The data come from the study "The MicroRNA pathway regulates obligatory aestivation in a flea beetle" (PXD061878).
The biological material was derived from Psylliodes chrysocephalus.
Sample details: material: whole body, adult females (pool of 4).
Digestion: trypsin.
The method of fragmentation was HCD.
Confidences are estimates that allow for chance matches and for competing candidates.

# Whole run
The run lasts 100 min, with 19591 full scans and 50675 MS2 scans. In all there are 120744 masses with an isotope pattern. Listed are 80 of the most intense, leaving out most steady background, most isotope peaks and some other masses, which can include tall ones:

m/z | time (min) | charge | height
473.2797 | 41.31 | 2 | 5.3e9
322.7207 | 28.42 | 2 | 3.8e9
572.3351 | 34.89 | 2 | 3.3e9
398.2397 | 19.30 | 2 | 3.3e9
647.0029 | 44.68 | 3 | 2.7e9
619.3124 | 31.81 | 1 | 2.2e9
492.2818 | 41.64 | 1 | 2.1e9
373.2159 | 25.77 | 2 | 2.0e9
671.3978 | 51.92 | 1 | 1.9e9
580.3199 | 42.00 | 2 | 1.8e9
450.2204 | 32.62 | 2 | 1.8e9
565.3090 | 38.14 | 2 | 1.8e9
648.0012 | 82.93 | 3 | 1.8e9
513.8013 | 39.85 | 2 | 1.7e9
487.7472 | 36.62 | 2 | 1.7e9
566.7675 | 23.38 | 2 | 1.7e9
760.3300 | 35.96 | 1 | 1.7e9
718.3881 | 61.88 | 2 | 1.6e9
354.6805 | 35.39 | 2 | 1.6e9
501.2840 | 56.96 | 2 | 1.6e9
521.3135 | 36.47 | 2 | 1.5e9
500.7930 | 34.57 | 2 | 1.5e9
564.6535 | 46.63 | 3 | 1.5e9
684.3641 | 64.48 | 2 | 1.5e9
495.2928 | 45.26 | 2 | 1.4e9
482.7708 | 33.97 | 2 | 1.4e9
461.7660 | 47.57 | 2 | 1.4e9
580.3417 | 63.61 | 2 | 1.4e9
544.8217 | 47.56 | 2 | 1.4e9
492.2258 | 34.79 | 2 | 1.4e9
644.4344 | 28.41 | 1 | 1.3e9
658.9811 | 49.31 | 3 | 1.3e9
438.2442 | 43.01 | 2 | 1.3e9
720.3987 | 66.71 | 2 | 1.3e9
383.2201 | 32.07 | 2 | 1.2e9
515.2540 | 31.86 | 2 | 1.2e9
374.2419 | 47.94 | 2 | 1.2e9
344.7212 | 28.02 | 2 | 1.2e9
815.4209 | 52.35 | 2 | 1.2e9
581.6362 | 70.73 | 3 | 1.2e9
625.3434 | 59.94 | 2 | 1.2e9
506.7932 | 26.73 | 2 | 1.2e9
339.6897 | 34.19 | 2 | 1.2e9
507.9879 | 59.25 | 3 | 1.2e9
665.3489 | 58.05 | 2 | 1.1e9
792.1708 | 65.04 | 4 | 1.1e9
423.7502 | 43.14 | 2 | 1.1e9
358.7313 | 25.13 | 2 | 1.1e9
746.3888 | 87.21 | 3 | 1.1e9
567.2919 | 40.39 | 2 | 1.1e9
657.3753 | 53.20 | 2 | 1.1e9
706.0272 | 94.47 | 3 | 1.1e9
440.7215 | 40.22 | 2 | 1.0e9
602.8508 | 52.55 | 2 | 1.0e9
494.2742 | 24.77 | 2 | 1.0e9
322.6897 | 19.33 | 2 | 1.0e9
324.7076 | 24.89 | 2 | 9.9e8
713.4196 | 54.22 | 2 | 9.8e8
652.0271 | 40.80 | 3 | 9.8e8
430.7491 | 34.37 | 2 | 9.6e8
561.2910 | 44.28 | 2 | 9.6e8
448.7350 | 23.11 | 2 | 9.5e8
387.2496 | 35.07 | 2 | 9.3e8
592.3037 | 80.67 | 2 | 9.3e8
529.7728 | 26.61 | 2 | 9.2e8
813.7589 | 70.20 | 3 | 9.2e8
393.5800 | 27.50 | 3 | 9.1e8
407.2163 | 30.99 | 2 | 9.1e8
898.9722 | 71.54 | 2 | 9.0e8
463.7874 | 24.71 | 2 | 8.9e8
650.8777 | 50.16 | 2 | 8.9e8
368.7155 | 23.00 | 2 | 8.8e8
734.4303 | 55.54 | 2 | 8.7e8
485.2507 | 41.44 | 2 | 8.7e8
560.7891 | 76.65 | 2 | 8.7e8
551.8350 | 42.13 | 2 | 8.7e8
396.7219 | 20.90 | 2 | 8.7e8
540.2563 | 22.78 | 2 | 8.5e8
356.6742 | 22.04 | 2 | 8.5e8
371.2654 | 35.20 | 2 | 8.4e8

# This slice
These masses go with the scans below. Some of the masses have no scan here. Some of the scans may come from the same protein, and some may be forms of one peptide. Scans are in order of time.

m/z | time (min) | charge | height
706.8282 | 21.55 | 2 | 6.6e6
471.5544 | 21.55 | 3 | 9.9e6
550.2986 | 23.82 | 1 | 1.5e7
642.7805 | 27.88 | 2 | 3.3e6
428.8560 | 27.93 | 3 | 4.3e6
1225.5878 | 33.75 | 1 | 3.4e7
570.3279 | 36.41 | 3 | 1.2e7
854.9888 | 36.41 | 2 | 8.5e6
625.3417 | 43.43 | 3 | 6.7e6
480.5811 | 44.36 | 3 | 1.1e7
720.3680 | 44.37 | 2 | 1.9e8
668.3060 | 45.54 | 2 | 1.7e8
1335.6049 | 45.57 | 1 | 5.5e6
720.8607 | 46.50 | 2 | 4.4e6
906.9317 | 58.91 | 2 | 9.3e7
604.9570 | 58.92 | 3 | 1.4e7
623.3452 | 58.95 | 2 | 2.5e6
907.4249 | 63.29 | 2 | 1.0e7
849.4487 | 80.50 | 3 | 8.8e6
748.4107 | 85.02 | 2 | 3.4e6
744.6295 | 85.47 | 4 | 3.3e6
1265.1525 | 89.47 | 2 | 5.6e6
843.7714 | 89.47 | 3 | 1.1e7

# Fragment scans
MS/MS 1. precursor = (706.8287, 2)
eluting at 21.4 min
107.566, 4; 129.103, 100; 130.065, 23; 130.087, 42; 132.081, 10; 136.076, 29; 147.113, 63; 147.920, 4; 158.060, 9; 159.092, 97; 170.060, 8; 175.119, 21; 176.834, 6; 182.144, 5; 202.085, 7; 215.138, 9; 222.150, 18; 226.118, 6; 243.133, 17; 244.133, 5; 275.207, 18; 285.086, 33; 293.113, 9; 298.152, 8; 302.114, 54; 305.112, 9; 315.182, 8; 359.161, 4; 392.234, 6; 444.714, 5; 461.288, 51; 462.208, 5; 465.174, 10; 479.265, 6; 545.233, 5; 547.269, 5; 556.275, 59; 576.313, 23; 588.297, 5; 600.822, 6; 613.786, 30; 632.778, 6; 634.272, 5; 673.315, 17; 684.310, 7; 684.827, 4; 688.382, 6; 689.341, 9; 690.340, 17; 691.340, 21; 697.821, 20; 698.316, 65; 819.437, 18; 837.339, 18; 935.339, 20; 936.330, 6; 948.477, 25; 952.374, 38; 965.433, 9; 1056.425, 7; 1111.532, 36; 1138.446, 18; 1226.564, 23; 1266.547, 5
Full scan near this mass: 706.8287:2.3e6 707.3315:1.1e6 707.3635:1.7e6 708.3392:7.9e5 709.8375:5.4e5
Peak identities: {"147.113": "y1", "275.207": "y2", "461.288": "y3", "576.313": "y4", "691.340": "y5", "819.437": "y6", "948.477": "y7", "1111.532": "y8", "556.275": "y8^2+", "1226.564": "y9", "613.786": "y9^2+", "302.114": "b2", "465.174": "b3", "837.339": "b6", "952.374": "b7", "1138.446": "b8", "1266.547": "b9", "129.103": "y1-H2O", "130.087": "y1-NH3", "547.269": "y8-H2O^2+", "935.339": "b7-NH3", "697.821": "precursor-H2O^2+", "698.316": "precursor-NH3^2+", "293.113": "internal YE", "315.182": "internal WK", "545.233": "internal KDDW", "136.076": "immonium Y", "159.092": "immonium W"}
Likeliest peptide: WDYEKDDWKK, 99%
Source protein: Cytochrome c oxidase subunit 4 (PSYICH_LOCUS10883, A0A9P0D333)

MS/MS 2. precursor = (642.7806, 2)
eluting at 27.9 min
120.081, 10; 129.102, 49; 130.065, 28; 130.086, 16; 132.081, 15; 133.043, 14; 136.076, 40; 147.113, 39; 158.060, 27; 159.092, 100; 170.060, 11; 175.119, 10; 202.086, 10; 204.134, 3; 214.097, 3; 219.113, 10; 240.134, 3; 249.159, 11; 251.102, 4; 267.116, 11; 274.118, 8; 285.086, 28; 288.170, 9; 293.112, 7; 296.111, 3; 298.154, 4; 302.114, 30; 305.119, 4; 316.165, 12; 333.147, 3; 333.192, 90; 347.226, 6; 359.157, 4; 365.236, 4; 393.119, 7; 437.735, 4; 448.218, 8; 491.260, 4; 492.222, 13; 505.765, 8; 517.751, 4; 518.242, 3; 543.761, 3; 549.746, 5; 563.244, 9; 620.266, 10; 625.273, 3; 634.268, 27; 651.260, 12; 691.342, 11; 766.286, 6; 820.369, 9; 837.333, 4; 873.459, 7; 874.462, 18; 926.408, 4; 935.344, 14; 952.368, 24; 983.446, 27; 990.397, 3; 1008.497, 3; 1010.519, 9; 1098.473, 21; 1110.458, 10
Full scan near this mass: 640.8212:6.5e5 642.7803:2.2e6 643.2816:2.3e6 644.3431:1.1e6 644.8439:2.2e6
Relative to scan 1, the neutral mass is about 128.10 Da lighter. The peaks in common include scan 1's b2, b6, b7 and y1. Shifted by that mass: that scan's y3 to 333.192 (y2 here), y4 to 448.218 (y3 here), y5 to 563.244 (y4 here), y6 to 691.342 (y5 here), y8 to 983.446 (y7 here).
Peak identities: {"147.113": "y1", "333.192": "y2", "448.218": "y3", "563.244": "y4", "691.342": "y5", "983.446": "y7", "492.222": "y7^2+", "1098.473": "y8", "549.746": "y8^2+", "302.114": "b2", "837.333": "b6", "952.368": "b7", "129.102": "y1-H2O", "130.086": "y1-NH3", "316.165": "y2-NH3", "935.344": "b7-NH3", "274.118": "a2", "634.268": "precursor-NH3^2+", "293.112": "internal YE", "359.157": "internal KDD", "136.076": "immonium Y", "159.092": "immonium W"}
Likeliest peptide: WDYEKDDWK, 99%
Source protein: Cytochrome c oxidase subunit 4 (PSYICH_LOCUS10883, A0A9P0D333)

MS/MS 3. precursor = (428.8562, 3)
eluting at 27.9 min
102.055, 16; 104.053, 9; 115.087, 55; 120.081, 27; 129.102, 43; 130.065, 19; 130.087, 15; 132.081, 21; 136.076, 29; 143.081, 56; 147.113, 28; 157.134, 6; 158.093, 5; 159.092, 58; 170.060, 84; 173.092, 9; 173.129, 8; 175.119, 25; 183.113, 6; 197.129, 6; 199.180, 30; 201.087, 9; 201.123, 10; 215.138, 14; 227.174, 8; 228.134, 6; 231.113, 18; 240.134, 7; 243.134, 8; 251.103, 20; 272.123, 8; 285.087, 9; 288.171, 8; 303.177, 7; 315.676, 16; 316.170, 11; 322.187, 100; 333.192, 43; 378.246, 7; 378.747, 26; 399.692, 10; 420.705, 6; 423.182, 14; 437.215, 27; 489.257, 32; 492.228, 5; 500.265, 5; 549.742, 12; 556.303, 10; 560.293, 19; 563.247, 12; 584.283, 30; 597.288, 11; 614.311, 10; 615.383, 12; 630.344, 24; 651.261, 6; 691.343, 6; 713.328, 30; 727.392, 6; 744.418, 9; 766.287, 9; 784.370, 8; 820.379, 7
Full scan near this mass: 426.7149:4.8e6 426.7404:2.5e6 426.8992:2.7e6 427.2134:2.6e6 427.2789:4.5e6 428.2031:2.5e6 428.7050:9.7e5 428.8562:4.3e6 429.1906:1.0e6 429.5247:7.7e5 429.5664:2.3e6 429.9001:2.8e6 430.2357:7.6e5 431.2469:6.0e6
Same neutral mass as scan 2, in a different charge state and at about the same time. Recurring here: scan 2's y1, y2, y4, y5, y7^2+ and y8^2+.
Peak identities: {"147.113": "y1", "333.192": "y2", "563.247": "y4", "691.343": "y5", "820.379": "y6", "492.228": "y7^2+", "549.742": "y8^2+", "129.102": "y1-H2O", "130.087": "y1-NH3", "316.170": "y2-NH3", "423.182": "precursor-NH3^3+", "102.055": "immonium E", "136.076": "immonium Y", "159.092": "immonium W"}
Likeliest peptide: WDYEKDDWK, 99%
Source protein: Cytochrome c oxidase subunit 4 (PSYICH_LOCUS10883, A0A9P0D333)

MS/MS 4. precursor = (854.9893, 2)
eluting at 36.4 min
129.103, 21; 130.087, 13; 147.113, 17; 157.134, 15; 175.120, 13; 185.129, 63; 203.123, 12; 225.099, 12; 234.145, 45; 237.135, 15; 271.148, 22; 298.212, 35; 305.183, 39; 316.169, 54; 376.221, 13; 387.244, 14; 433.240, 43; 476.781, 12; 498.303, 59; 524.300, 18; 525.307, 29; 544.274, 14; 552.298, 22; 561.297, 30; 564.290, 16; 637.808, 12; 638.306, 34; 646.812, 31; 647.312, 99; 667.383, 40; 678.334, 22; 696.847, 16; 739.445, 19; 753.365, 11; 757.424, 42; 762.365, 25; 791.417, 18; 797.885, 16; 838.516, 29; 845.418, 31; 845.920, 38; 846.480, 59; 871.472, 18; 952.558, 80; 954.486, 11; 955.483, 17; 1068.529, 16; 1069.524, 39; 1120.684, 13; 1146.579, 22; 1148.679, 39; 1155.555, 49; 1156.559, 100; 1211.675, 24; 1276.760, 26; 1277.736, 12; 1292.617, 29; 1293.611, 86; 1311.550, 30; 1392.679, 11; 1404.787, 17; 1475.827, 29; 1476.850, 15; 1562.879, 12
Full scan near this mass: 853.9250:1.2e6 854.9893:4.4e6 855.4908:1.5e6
Peak identities: {"147.113": "y1", "234.145": "y2", "305.183": "y3", "376.221": "y4", "433.240": "y5", "561.297": "y6", "757.424": "y8", "871.472": "y9", "1211.675": "y12", "498.303": "b4", "739.445": "b6", "838.516": "b7", "952.558": "b8", "476.781": "b8^2+", "525.307": "b9^2+", "1148.679": "b10", "667.383": "b12^2+", "1404.787": "b13", "1475.827": "b14", "1562.879": "b15", "129.103": "y1-H2O", "130.087": "y1-NH3", "544.274": "y6-NH3", "1120.684": "a10", "846.480": "precursor-NH3^2+"}
Likeliest peptide: RIIDLQVNPVQGAASK, 99%
Source protein: Cytochrome c oxidase subunit 4 (PSYICH_LOCUS10883, A0A9P0D333)

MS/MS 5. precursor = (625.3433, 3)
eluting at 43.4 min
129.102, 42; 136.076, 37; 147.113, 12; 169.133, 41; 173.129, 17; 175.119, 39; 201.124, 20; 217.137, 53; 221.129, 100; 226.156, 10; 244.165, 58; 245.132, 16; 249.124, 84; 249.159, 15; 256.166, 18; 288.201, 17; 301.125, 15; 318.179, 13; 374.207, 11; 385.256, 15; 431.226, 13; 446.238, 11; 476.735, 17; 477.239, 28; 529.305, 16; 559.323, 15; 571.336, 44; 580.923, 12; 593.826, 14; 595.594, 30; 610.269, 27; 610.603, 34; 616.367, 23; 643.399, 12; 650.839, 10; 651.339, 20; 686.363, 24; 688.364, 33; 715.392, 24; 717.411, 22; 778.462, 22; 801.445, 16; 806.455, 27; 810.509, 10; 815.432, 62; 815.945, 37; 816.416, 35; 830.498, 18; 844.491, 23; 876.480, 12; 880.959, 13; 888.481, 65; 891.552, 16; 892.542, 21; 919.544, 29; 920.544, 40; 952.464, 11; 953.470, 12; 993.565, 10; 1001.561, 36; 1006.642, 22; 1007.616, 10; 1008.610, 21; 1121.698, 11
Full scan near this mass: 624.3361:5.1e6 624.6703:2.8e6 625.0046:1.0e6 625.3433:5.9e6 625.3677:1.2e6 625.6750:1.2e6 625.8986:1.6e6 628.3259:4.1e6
Peak identities: {"175.119": "y1", "288.201": "y2", "844.491": "y7", "715.392": "y12^2+", "815.432": "y14^2+", "880.959": "y15^2+", "245.132": "b2", "806.455": "y14-H2O^2+", "217.137": "a2"}
Likeliest peptide: IMSLTEQNIGLKEELR, 90%
Source protein: Nucleoprotein TPR (PSYICH_LOCUS7324, A0A9P0CYE0)

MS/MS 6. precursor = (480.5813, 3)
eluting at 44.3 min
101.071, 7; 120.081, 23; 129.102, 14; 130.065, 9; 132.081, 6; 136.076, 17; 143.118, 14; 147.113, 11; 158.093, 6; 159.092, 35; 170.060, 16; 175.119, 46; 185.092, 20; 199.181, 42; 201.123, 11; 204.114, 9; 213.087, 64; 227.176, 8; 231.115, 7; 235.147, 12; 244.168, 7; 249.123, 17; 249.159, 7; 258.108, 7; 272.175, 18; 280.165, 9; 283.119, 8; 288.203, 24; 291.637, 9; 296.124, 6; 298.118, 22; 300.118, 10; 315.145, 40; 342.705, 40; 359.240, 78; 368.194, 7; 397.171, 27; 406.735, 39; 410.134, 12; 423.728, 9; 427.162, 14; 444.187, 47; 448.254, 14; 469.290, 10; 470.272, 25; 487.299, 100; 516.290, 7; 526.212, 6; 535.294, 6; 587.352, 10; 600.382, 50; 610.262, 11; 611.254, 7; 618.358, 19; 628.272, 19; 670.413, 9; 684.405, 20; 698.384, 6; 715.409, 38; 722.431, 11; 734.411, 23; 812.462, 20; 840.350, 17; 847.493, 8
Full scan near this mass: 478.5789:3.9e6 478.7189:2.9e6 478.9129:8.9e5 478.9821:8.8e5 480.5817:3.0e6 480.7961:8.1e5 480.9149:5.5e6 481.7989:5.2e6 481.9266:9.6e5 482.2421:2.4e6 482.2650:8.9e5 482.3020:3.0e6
Peak identities: {"175.119": "y1", "288.203": "y2", "359.240": "y3", "487.299": "y4", "600.382": "y5", "715.409": "y6", "812.462": "y7", "406.735": "y7^2+", "315.145": "b2", "444.187": "b3", "628.272": "b5", "840.350": "b7", "158.093": "y1-NH3", "469.290": "y4-H2O", "470.272": "y4-NH3", "698.384": "y6-NH3", "298.118": "b2-NH3", "427.162": "b3-NH3", "610.262": "b5-H2O", "185.092": "internal PS", "213.087": "internal PD", "258.108": "internal QE", "300.118": "internal SPD", "397.171": "internal PSPD", "101.071": "immonium Q", "159.092": "immonium W"}
Likeliest peptide: WQEPSPDIQALR, 99%
Source protein: Cytochrome c oxidase subunit 4 (PSYICH_LOCUS10883, A0A9P0D333)

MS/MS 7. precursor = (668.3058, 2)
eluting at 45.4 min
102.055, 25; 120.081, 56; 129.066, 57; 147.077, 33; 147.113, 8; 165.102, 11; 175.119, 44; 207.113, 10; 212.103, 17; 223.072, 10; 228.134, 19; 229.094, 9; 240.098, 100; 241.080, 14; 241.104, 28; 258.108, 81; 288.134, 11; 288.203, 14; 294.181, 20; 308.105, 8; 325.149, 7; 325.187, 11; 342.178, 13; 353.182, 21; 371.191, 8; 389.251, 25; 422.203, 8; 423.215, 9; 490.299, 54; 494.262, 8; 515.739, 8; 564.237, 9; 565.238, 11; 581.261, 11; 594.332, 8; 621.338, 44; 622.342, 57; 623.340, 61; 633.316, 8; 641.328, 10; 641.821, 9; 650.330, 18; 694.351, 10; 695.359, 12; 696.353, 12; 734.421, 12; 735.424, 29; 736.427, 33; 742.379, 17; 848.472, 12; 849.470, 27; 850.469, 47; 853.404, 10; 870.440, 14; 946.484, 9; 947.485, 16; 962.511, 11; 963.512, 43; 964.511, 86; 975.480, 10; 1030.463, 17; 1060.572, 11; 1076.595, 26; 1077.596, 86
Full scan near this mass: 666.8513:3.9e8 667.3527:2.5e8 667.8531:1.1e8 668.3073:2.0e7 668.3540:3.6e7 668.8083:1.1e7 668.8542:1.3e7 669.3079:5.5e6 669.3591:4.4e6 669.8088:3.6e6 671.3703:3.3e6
Peak identities: {"147.113": "y1", "294.181": "y2", "494.262": "y4", "641.328": "y5", "742.379": "y6", "870.440": "y7", "1030.463": "y8", "515.739": "y8^2+", "853.404": "y7-NH3", "288.134": "b3-H2O", "102.055": "immonium E", "120.081": "immonium F"}
Likeliest peptide: ASFC[Carbamidomethyl]QTFAEFK, 90%
Source protein: Cytochrome c oxidase subunit 4 (PSYICH_LOCUS10883, A0A9P0D333)
Probable co-eluting peptide: EQLNNLMTTLR (2+, m/z 666.85): y1 175.119, b2 258.108, y2 288.203, b3 371.191, y3 389.251, y4 490.299, y5 621.338, y6 734.421, y7 848.472, y8 962.511

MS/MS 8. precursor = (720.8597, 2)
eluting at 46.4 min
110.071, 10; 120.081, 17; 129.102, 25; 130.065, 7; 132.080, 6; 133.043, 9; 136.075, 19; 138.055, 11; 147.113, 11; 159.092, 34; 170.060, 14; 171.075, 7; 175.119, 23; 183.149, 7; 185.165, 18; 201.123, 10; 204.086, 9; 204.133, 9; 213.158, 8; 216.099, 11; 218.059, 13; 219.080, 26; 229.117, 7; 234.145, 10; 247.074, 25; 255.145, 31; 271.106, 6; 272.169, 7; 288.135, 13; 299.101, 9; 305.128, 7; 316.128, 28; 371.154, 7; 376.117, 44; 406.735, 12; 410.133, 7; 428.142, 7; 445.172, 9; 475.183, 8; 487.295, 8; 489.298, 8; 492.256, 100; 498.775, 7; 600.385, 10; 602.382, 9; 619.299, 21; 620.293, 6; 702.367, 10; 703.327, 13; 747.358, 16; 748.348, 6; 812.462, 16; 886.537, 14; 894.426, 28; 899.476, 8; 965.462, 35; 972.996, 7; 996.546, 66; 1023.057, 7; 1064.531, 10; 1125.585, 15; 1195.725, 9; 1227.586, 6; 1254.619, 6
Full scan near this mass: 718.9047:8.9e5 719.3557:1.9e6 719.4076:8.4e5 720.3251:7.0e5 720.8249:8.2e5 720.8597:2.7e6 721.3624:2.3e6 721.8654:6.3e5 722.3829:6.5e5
Compared with scan 6, the neutral mass is about 0.98 Da heavier. The peaks in common include scan 6's y1, y4, y5, y7 and y7^2+. Shifted by that mass: that scan's b2 to 316.128, b3 to 445.172.
Peak identities: {"175.119": "y1", "487.295": "y4", "600.385": "y5", "812.462": "y7", "406.735": "y7^2+", "996.546": "y9", "498.775": "y9^2+", "1125.585": "y10", "316.128": "b2", "445.172": "b3", "299.101": "b2-NH3", "428.142": "b3-NH3", "288.135": "a2", "159.092": "immonium W"}
Likeliest peptide: WQ[Deamidated]EPSPDIQALR, 99%
Source protein: Cytochrome c oxidase subunit 4 (PSYICH_LOCUS10883, A0A9P0D333)

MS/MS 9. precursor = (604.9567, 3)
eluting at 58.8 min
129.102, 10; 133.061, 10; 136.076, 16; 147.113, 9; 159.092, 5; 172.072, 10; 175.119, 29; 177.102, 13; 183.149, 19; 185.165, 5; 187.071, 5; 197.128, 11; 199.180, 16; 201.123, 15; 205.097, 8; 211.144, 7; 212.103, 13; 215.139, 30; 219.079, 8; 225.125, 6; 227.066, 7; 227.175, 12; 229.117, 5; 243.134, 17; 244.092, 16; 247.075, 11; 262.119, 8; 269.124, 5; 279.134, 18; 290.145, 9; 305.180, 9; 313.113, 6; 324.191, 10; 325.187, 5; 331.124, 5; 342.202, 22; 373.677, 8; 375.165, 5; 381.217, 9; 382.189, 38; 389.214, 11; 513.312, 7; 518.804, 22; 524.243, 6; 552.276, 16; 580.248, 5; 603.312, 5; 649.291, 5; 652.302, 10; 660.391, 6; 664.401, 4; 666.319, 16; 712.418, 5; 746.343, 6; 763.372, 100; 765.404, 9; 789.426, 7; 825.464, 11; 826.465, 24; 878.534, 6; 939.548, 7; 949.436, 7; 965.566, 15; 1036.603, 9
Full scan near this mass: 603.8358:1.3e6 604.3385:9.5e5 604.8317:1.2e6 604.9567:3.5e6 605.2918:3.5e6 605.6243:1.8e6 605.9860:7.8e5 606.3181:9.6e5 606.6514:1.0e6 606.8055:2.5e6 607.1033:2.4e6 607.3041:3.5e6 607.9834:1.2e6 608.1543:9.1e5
Peak identities: {"175.119": "y1", "290.145": "y2", "389.214": "y3", "552.276": "y4", "666.319": "y5", "763.372": "y6", "382.189": "y6^2+", "949.436": "y8", "524.243": "y14^3+", "243.134": "b2", "342.202": "b3", "603.312": "b6", "649.291": "y5-NH3", "746.343": "y6-NH3", "373.677": "y6-NH3^2+", "225.125": "b2-H2O", "324.191": "b3-H2O", "381.217": "b4-H2O", "215.139": "a2", "172.072": "internal NG", "177.102": "internal GF-CO", "187.071": "internal GE", "205.097": "internal GF", "212.103": "internal PN", "262.119": "internal FN", "375.165": "internal PNY", "136.076": "immonium Y"}
Likeliest peptide: EIVGFGFNGEPNYVDR, 99%
Source protein: Cytochrome c oxidase subunit 4 (PSYICH_LOCUS10883, A0A9P0D333)
Probable co-eluting peptide: DQSLTFLVTGK (2+, m/z 604.83): y1 147.113, b2 244.092, y3 305.180, b3 331.124, y6 664.401, y8 878.534, y9 965.566

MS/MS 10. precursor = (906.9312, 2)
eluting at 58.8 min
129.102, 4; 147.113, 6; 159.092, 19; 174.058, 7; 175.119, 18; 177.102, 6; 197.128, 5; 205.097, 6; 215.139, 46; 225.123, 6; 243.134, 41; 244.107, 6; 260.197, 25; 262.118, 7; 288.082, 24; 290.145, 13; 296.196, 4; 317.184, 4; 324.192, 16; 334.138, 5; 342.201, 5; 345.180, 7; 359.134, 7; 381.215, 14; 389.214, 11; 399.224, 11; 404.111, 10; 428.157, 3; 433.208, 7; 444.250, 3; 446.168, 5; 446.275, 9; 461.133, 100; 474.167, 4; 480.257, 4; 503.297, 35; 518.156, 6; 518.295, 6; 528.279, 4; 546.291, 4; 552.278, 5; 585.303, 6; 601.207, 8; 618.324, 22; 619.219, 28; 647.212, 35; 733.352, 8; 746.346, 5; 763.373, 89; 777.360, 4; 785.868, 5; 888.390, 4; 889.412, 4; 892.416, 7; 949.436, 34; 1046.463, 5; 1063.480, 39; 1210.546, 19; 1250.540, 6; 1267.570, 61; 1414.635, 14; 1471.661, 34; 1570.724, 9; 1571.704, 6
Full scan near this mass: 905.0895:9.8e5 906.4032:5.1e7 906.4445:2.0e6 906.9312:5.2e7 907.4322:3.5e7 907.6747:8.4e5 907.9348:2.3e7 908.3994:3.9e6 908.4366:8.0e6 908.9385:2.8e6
The same neutral mass as scan 9, at another charge and at about the same time. The peaks in common include scan 9's b2, b3, y1, y2, y3, y4, y6 and y8.
Peak identities: {"175.119": "y1", "290.145": "y2", "389.214": "y3", "552.278": "y4", "763.373": "y6", "892.416": "y7", "949.436": "y8", "1063.480": "y9", "1210.546": "y10", "1267.570": "y11", "1414.635": "y12", "1471.661": "y13", "1570.724": "y14", "785.868": "y14^2+", "243.134": "b2", "342.201": "b3", "399.224": "b4", "546.291": "b5", "746.346": "y6-NH3", "1250.540": "y11-NH3", "777.360": "y14-NH3^2+", "225.123": "b2-H2O", "324.192": "b3-H2O", "381.215": "b4-H2O", "528.279": "b5-H2O", "585.303": "b6-H2O", "215.139": "a2", "518.295": "a5", "177.102": "internal GF-CO", "205.097": "internal GF", "262.118": "internal FN"}
Likeliest peptide: EIVGFGFNGEPNYVDR, 99%
Source protein: Cytochrome c oxidase subunit 4 (PSYICH_LOCUS10883, A0A9P0D333)

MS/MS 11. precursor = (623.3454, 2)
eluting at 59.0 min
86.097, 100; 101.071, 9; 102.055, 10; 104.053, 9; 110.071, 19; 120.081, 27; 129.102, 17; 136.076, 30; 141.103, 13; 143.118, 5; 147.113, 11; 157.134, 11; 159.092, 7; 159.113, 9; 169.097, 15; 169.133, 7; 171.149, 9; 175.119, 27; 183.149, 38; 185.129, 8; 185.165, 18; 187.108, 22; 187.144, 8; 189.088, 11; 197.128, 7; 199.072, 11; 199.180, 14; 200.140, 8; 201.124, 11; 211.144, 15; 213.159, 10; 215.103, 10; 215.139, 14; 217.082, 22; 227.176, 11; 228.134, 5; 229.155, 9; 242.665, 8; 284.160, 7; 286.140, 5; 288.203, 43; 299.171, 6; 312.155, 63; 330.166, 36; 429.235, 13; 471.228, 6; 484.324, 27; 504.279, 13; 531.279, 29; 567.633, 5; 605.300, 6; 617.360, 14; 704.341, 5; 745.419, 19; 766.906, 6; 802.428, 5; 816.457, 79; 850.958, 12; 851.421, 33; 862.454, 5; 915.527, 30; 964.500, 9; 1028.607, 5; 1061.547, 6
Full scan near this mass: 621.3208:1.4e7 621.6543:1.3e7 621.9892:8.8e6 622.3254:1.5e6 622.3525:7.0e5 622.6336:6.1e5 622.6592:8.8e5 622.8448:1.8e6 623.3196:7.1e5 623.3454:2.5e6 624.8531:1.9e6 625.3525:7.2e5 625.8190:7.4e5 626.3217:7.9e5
Peak identities: {"175.119": "y1", "288.203": "y2", "504.279": "y4", "617.360": "y5", "745.419": "y6", "816.457": "y7", "915.527": "y8", "1028.607": "y9", "217.082": "b2", "330.166": "b3", "429.235": "b4", "199.072": "b2-H2O", "312.155": "b3-H2O", "189.088": "a2", "185.165": "internal LV-CO", "187.144": "internal TL-CO", "197.128": "internal TL-H2O", "213.159": "internal LV", "215.139": "internal TL", "299.171": "internal VAQ", "86.097": "immonium L/I", "101.071": "immonium Q"}
Likeliest peptide: DTLVAQITDLR picked at isotope +1, 99%
Source protein: Nucleoprotein TPR (PSYICH_LOCUS7324, A0A9P0CYE0)

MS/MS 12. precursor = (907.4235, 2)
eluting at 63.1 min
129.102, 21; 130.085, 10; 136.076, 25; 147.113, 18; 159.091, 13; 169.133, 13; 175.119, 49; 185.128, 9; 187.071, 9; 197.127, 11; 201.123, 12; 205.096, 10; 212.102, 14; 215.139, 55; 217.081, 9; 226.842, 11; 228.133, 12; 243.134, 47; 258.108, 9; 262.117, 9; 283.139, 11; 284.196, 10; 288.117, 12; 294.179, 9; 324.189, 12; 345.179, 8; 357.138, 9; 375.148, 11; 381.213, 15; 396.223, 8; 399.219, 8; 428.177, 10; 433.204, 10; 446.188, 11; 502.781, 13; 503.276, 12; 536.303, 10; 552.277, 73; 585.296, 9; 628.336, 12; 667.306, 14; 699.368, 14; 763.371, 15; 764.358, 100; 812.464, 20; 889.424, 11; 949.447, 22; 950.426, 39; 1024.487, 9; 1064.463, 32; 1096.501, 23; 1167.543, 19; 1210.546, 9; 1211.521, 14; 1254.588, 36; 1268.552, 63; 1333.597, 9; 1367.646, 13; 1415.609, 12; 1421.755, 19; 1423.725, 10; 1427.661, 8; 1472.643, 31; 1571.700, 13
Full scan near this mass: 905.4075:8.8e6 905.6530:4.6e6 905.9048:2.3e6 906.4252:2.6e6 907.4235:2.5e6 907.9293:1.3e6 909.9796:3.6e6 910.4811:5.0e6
Relative to scan 9, this peptide measures about 0.98 Da heavier. Shared peaks include scan 9's b2, y1 and y4. Moved by the same mass: that scan's y5 to 667.306, y6 to 764.358, y8 to 950.426.
Peak identities: {"175.119": "y1", "552.277": "y4", "667.306": "y5", "764.358": "y6", "950.426": "y8", "1064.463": "y9", "1211.521": "y10", "1268.552": "y11", "1415.609": "y12", "1472.643": "y13", "1571.700": "y14", "243.134": "b2", "399.219": "b4", "324.189": "b3-H2O", "381.213": "b4-H2O", "585.296": "b6-H2O", "215.139": "a2", "187.071": "internal GE", "205.096": "internal GF", "262.117": "internal FN", "136.076": "immonium Y"}
Likeliest peptide: EIVGFGFNGEPN[Deamidated]YVDR, 98%
Source protein: Cytochrome c oxidase subunit 4 (PSYICH_LOCUS10883, A0A9P0D333)

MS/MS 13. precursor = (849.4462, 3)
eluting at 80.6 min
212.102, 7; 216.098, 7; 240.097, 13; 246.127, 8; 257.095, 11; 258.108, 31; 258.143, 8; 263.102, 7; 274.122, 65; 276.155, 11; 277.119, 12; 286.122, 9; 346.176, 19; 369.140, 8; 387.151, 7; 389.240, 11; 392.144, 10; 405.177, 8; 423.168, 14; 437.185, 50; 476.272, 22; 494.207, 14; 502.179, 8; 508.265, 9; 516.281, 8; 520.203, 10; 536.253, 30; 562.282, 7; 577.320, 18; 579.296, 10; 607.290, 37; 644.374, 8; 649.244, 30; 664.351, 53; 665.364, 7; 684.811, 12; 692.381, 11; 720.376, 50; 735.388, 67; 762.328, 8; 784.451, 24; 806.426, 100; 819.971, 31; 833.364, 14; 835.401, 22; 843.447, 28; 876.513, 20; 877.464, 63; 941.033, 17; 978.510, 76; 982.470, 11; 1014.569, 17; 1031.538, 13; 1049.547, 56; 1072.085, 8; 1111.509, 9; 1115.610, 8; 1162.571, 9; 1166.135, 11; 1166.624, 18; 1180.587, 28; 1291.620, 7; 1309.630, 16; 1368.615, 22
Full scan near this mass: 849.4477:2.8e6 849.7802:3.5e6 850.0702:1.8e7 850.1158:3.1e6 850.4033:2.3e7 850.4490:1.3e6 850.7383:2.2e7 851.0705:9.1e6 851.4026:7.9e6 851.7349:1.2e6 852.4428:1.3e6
Peak identities: {"784.451": "y14^2+", "819.971": "y15^2+", "876.513": "y16^2+", "941.033": "y17^2+", "1014.569": "y18^2+", "1072.085": "y19^2+", "1115.610": "y20^2+", "1166.135": "y21^2+", "216.098": "b2", "387.151": "b4-NH3", "502.179": "b5-NH3", "649.244": "b6-NH3", "843.447": "precursor-H2O^3+"}
Likeliest peptide: QSTSDFEIAPLRPLGDFILEAAR, 90%
Source protein: PRA1 family protein (PSYICH_LOCUS12599, A0A9P0D4Q0)
Probable co-eluting peptide: LC[Carbamidomethyl]YVALDFEQEMATAAASTSLEK (3+, m/z 850.07): b2 274.122, y2 276.155, y3 389.240, b3 437.185, y4 476.272, b4 536.253, y5 577.320, b5 607.290, y6 664.351, b6 720.376, y7 735.388, y8 806.426, b7 835.401, y9 877.464, y10 978.510, b8 982.470, y11 1049.547, b9 1111.509, y12 1180.587, y13 1309.630, b11 1368.615

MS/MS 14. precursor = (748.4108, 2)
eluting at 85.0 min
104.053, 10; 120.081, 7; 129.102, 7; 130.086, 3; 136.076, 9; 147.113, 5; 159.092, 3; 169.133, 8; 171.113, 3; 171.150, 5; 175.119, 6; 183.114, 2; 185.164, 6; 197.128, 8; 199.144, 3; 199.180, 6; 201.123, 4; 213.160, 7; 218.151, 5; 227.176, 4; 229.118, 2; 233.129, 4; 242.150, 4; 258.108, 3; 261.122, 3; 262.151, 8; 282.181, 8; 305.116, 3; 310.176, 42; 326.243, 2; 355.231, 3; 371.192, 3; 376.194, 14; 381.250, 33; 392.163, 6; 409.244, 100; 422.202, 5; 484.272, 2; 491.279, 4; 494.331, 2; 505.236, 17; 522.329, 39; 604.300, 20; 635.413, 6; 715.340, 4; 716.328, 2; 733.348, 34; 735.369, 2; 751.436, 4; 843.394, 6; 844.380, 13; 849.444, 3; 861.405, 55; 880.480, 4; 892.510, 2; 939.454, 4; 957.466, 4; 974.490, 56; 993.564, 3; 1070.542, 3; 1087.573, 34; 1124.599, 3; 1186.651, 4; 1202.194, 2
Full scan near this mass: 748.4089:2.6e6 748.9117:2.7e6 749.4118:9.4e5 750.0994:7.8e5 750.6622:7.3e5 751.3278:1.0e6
Peak identities: {"175.119": "y1", "262.151": "y2", "376.194": "y3", "505.236": "y4", "604.300": "y5", "733.348": "y6", "861.405": "y7", "974.490": "y8", "1087.573": "y9", "1186.651": "y10", "310.176": "b3", "409.244": "b4", "522.329": "b5", "635.413": "b6", "892.510": "b8", "715.340": "y6-H2O", "843.394": "y7-H2O", "844.380": "y7-NH3", "422.202": "y7-H2O^2+", "957.466": "y8-NH3", "1070.542": "y9-NH3", "183.114": "a2", "282.181": "a3", "381.250": "a4", "494.331": "a5", "171.150": "internal VV-CO", "185.164": "internal VL-CO", "199.144": "internal VV", "199.180": "internal LL-CO", "201.123": "internal EV-CO", "213.160": "internal VL", "227.176": "internal LL", "229.118": "internal EV", "242.150": "internal LQ", "258.108": "internal QE", "326.243": "internal VLL", "355.231": "internal LLQ", "371.192": "internal LQE", "484.272": "internal LLQE"}
Likeliest peptide: [Gln->pyro-Glu]-QVVVLLQEVENSR, 99%
Source protein: Nucleoprotein TPR (PSYICH_LOCUS7324, A0A9P0CYE0)

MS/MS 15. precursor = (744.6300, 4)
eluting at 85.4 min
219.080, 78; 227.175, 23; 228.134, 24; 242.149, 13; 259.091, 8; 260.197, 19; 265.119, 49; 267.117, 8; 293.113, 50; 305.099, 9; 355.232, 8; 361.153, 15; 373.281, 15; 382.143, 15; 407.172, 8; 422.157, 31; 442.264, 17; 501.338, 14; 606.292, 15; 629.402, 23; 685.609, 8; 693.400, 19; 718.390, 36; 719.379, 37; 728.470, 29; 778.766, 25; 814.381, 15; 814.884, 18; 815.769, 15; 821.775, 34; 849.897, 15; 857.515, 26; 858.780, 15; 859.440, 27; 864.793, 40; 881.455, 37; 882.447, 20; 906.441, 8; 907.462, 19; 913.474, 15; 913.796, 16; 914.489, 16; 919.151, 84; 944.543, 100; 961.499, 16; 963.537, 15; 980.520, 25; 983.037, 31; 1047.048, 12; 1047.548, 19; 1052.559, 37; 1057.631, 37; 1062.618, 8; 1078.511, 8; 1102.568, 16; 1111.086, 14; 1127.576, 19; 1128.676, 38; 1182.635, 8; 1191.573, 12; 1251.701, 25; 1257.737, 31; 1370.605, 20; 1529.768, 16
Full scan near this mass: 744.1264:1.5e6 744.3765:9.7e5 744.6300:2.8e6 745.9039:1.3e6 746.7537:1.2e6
Peak identities: {"260.197": "y2", "373.281": "y3", "501.338": "y4", "629.402": "y5", "728.470": "y6", "857.515": "y7", "944.543": "y8", "1057.631": "y9", "1128.676": "y10", "693.400": "y12^2+", "914.489": "y16^2+", "983.037": "y17^2+", "1047.048": "y18^2+", "1111.086": "y19^2+", "778.766": "y20^3+", "821.775": "y21^3+", "864.793": "y22^3+", "919.151": "y23^3+", "219.080": "b2", "382.143": "b3", "1102.568": "y19-NH3^2+", "849.897": "b14-H2O^2+", "227.175": "internal LL", "228.134": "internal VQ", "242.149": "internal LQ", "259.091": "internal EE", "265.119": "internal YE-CO", "293.113": "internal YE", "355.232": "internal QLL", "422.157": "internal YEE", "442.264": "internal LKEA", "1047.548": "y18^2+ 13C"}
Likeliest peptide: SMYEELQQHAEELKEALSEVQQLLK picked at isotope +2, 99%
Source protein: Nucleoprotein TPR (PSYICH_LOCUS7324, A0A9P0CYE0)

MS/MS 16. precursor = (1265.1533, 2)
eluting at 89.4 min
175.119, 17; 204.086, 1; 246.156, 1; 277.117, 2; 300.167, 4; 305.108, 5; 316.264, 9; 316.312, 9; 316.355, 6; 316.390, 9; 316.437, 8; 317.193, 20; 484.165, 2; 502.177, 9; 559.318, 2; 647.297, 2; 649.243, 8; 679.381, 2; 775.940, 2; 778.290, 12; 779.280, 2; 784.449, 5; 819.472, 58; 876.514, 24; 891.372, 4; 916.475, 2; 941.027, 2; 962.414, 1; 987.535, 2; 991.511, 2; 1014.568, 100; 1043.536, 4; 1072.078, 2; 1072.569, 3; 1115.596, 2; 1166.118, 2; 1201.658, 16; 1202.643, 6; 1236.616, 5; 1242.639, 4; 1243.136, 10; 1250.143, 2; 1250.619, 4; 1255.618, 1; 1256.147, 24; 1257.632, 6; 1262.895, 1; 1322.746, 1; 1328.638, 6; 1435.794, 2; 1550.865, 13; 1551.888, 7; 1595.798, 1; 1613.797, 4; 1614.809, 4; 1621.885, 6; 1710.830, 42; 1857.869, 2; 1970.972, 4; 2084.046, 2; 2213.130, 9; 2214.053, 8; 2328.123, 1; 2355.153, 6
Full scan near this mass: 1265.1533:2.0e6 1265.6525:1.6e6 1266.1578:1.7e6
Compared with scan 13, the neutral mass is about 17.02 Da lighter. Shared peaks include that scan's y14^2+, y16^2+, y17^2+, y18^2+, y19^2+, y20^2+ and y21^2+.
Peak identities: {"175.119": "y1", "246.156": "y2", "317.193": "y3", "559.318": "y5", "819.472": "y7", "991.511": "y9", "1201.658": "y11", "679.381": "y12^2+", "784.449": "y14^2+", "876.514": "y16^2+", "941.027": "y17^2+", "1014.568": "y18^2+", "1072.078": "y19^2+", "1115.596": "y20^2+", "1166.118": "y21^2+", "502.177": "b5", "649.243": "b6", "778.290": "b7", "891.372": "b8", "962.414": "b9", "1328.638": "b12", "1595.798": "b15", "1710.830": "b16", "1857.869": "b17", "1970.972": "b18", "2084.046": "b19", "2213.130": "b20", "2355.153": "b22", "300.167": "y3-NH3", "916.475": "y8-H2O", "1550.865": "y14-NH3", "775.940": "y14-NH3^2+", "1621.885": "y15-NH3", "484.165": "b5-H2O", "1256.147": "precursor-H2O^2+", "277.117": "internal FE"}
Likeliest peptide: [Gln->pyro-Glu]-QSTSDFEIAPLRPLGDFILEAAR, 99%
Source protein: PRA1 family protein (PSYICH_LOCUS12599, A0A9P0D4Q0)

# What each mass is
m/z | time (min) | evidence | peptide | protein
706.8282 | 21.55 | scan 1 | WDYEKDDWKK | Cytochrome c oxidase subunit 4 (A0A9P0D333)
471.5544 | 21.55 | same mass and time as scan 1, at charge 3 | WDYEKDDWKK | Cytochrome c oxidase subunit 4 (A0A9P0D333)
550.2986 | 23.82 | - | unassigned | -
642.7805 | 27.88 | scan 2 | WDYEKDDWK | Cytochrome c oxidase subunit 4 (A0A9P0D333)
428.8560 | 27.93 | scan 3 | WDYEKDDWK | Cytochrome c oxidase subunit 4 (A0A9P0D333)
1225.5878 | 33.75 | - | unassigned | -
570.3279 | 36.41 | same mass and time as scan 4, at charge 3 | RIIDLQVNPVQGAASK | Cytochrome c oxidase subunit 4 (A0A9P0D333)
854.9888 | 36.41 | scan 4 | RIIDLQVNPVQGAASK | Cytochrome c oxidase subunit 4 (A0A9P0D333)
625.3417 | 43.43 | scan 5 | IMSLTEQNIGLKEELR | Nucleoprotein TPR (A0A9P0CYE0)
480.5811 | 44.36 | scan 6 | WQEPSPDIQALR | Cytochrome c oxidase subunit 4 (A0A9P0D333)
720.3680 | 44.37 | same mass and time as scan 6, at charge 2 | WQEPSPDIQALR | Cytochrome c oxidase subunit 4 (A0A9P0D333)
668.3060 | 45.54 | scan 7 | ASFC[Carbamidomethyl]QTFAEFK | Cytochrome c oxidase subunit 4 (A0A9P0D333)
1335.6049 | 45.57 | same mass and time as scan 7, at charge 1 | ASFC[Carbamidomethyl]QTFAEFK | Cytochrome c oxidase subunit 4 (A0A9P0D333)
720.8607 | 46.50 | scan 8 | WQ[Deamidated]EPSPDIQALR | Cytochrome c oxidase subunit 4 (A0A9P0D333)
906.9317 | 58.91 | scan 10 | EIVGFGFNGEPNYVDR | Cytochrome c oxidase subunit 4 (A0A9P0D333)
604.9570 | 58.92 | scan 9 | EIVGFGFNGEPNYVDR | Cytochrome c oxidase subunit 4 (A0A9P0D333)
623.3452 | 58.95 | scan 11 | DTLVAQITDLR picked at isotope +1 | Nucleoprotein TPR (A0A9P0CYE0)
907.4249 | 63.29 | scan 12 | EIVGFGFNGEPN[Deamidated]YVDR | Cytochrome c oxidase subunit 4 (A0A9P0D333)
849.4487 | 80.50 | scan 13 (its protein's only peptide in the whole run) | QSTSDFEIAPLRPLGDFILEAAR | PRA1 family protein (A0A9P0D4Q0) (rests on one peptide)
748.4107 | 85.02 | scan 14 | [Gln->pyro-Glu]-QVVVLLQEVENSR | Nucleoprotein TPR (A0A9P0CYE0)
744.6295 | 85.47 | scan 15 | SMYEELQQHAEELKEALSEVQQLLK picked at isotope +2 | Nucleoprotein TPR (A0A9P0CYE0)
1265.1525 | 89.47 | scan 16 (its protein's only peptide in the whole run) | [Gln->pyro-Glu]-QSTSDFEIAPLRPLGDFILEAAR | PRA1 family protein (A0A9P0D4Q0) (rests on one peptide)
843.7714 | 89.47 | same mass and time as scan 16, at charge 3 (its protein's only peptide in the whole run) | [Gln->pyro-Glu]-QSTSDFEIAPLRPLGDFILEAAR | PRA1 family protein (A0A9P0D4Q0) (rests on one peptide)

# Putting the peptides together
- Scans 1, 2, 3, 4, 6, 7, 8, 9, 10 and 12: 6 peptides of Cytochrome c oxidase subunit 4 (PSYICH_LOCUS10883, A0A9P0D333). These scans cover residues 38-53, 63-74, 95-105 and 155-180 of its 180 residues.
- Scans 5, 11, 14 and 15: 4 peptides of Nucleoprotein TPR (PSYICH_LOCUS7324, A0A9P0CYE0). These scans cover residues 293-317, 495-507, 1272-1282 and 1567-1582 of its 2309 residues.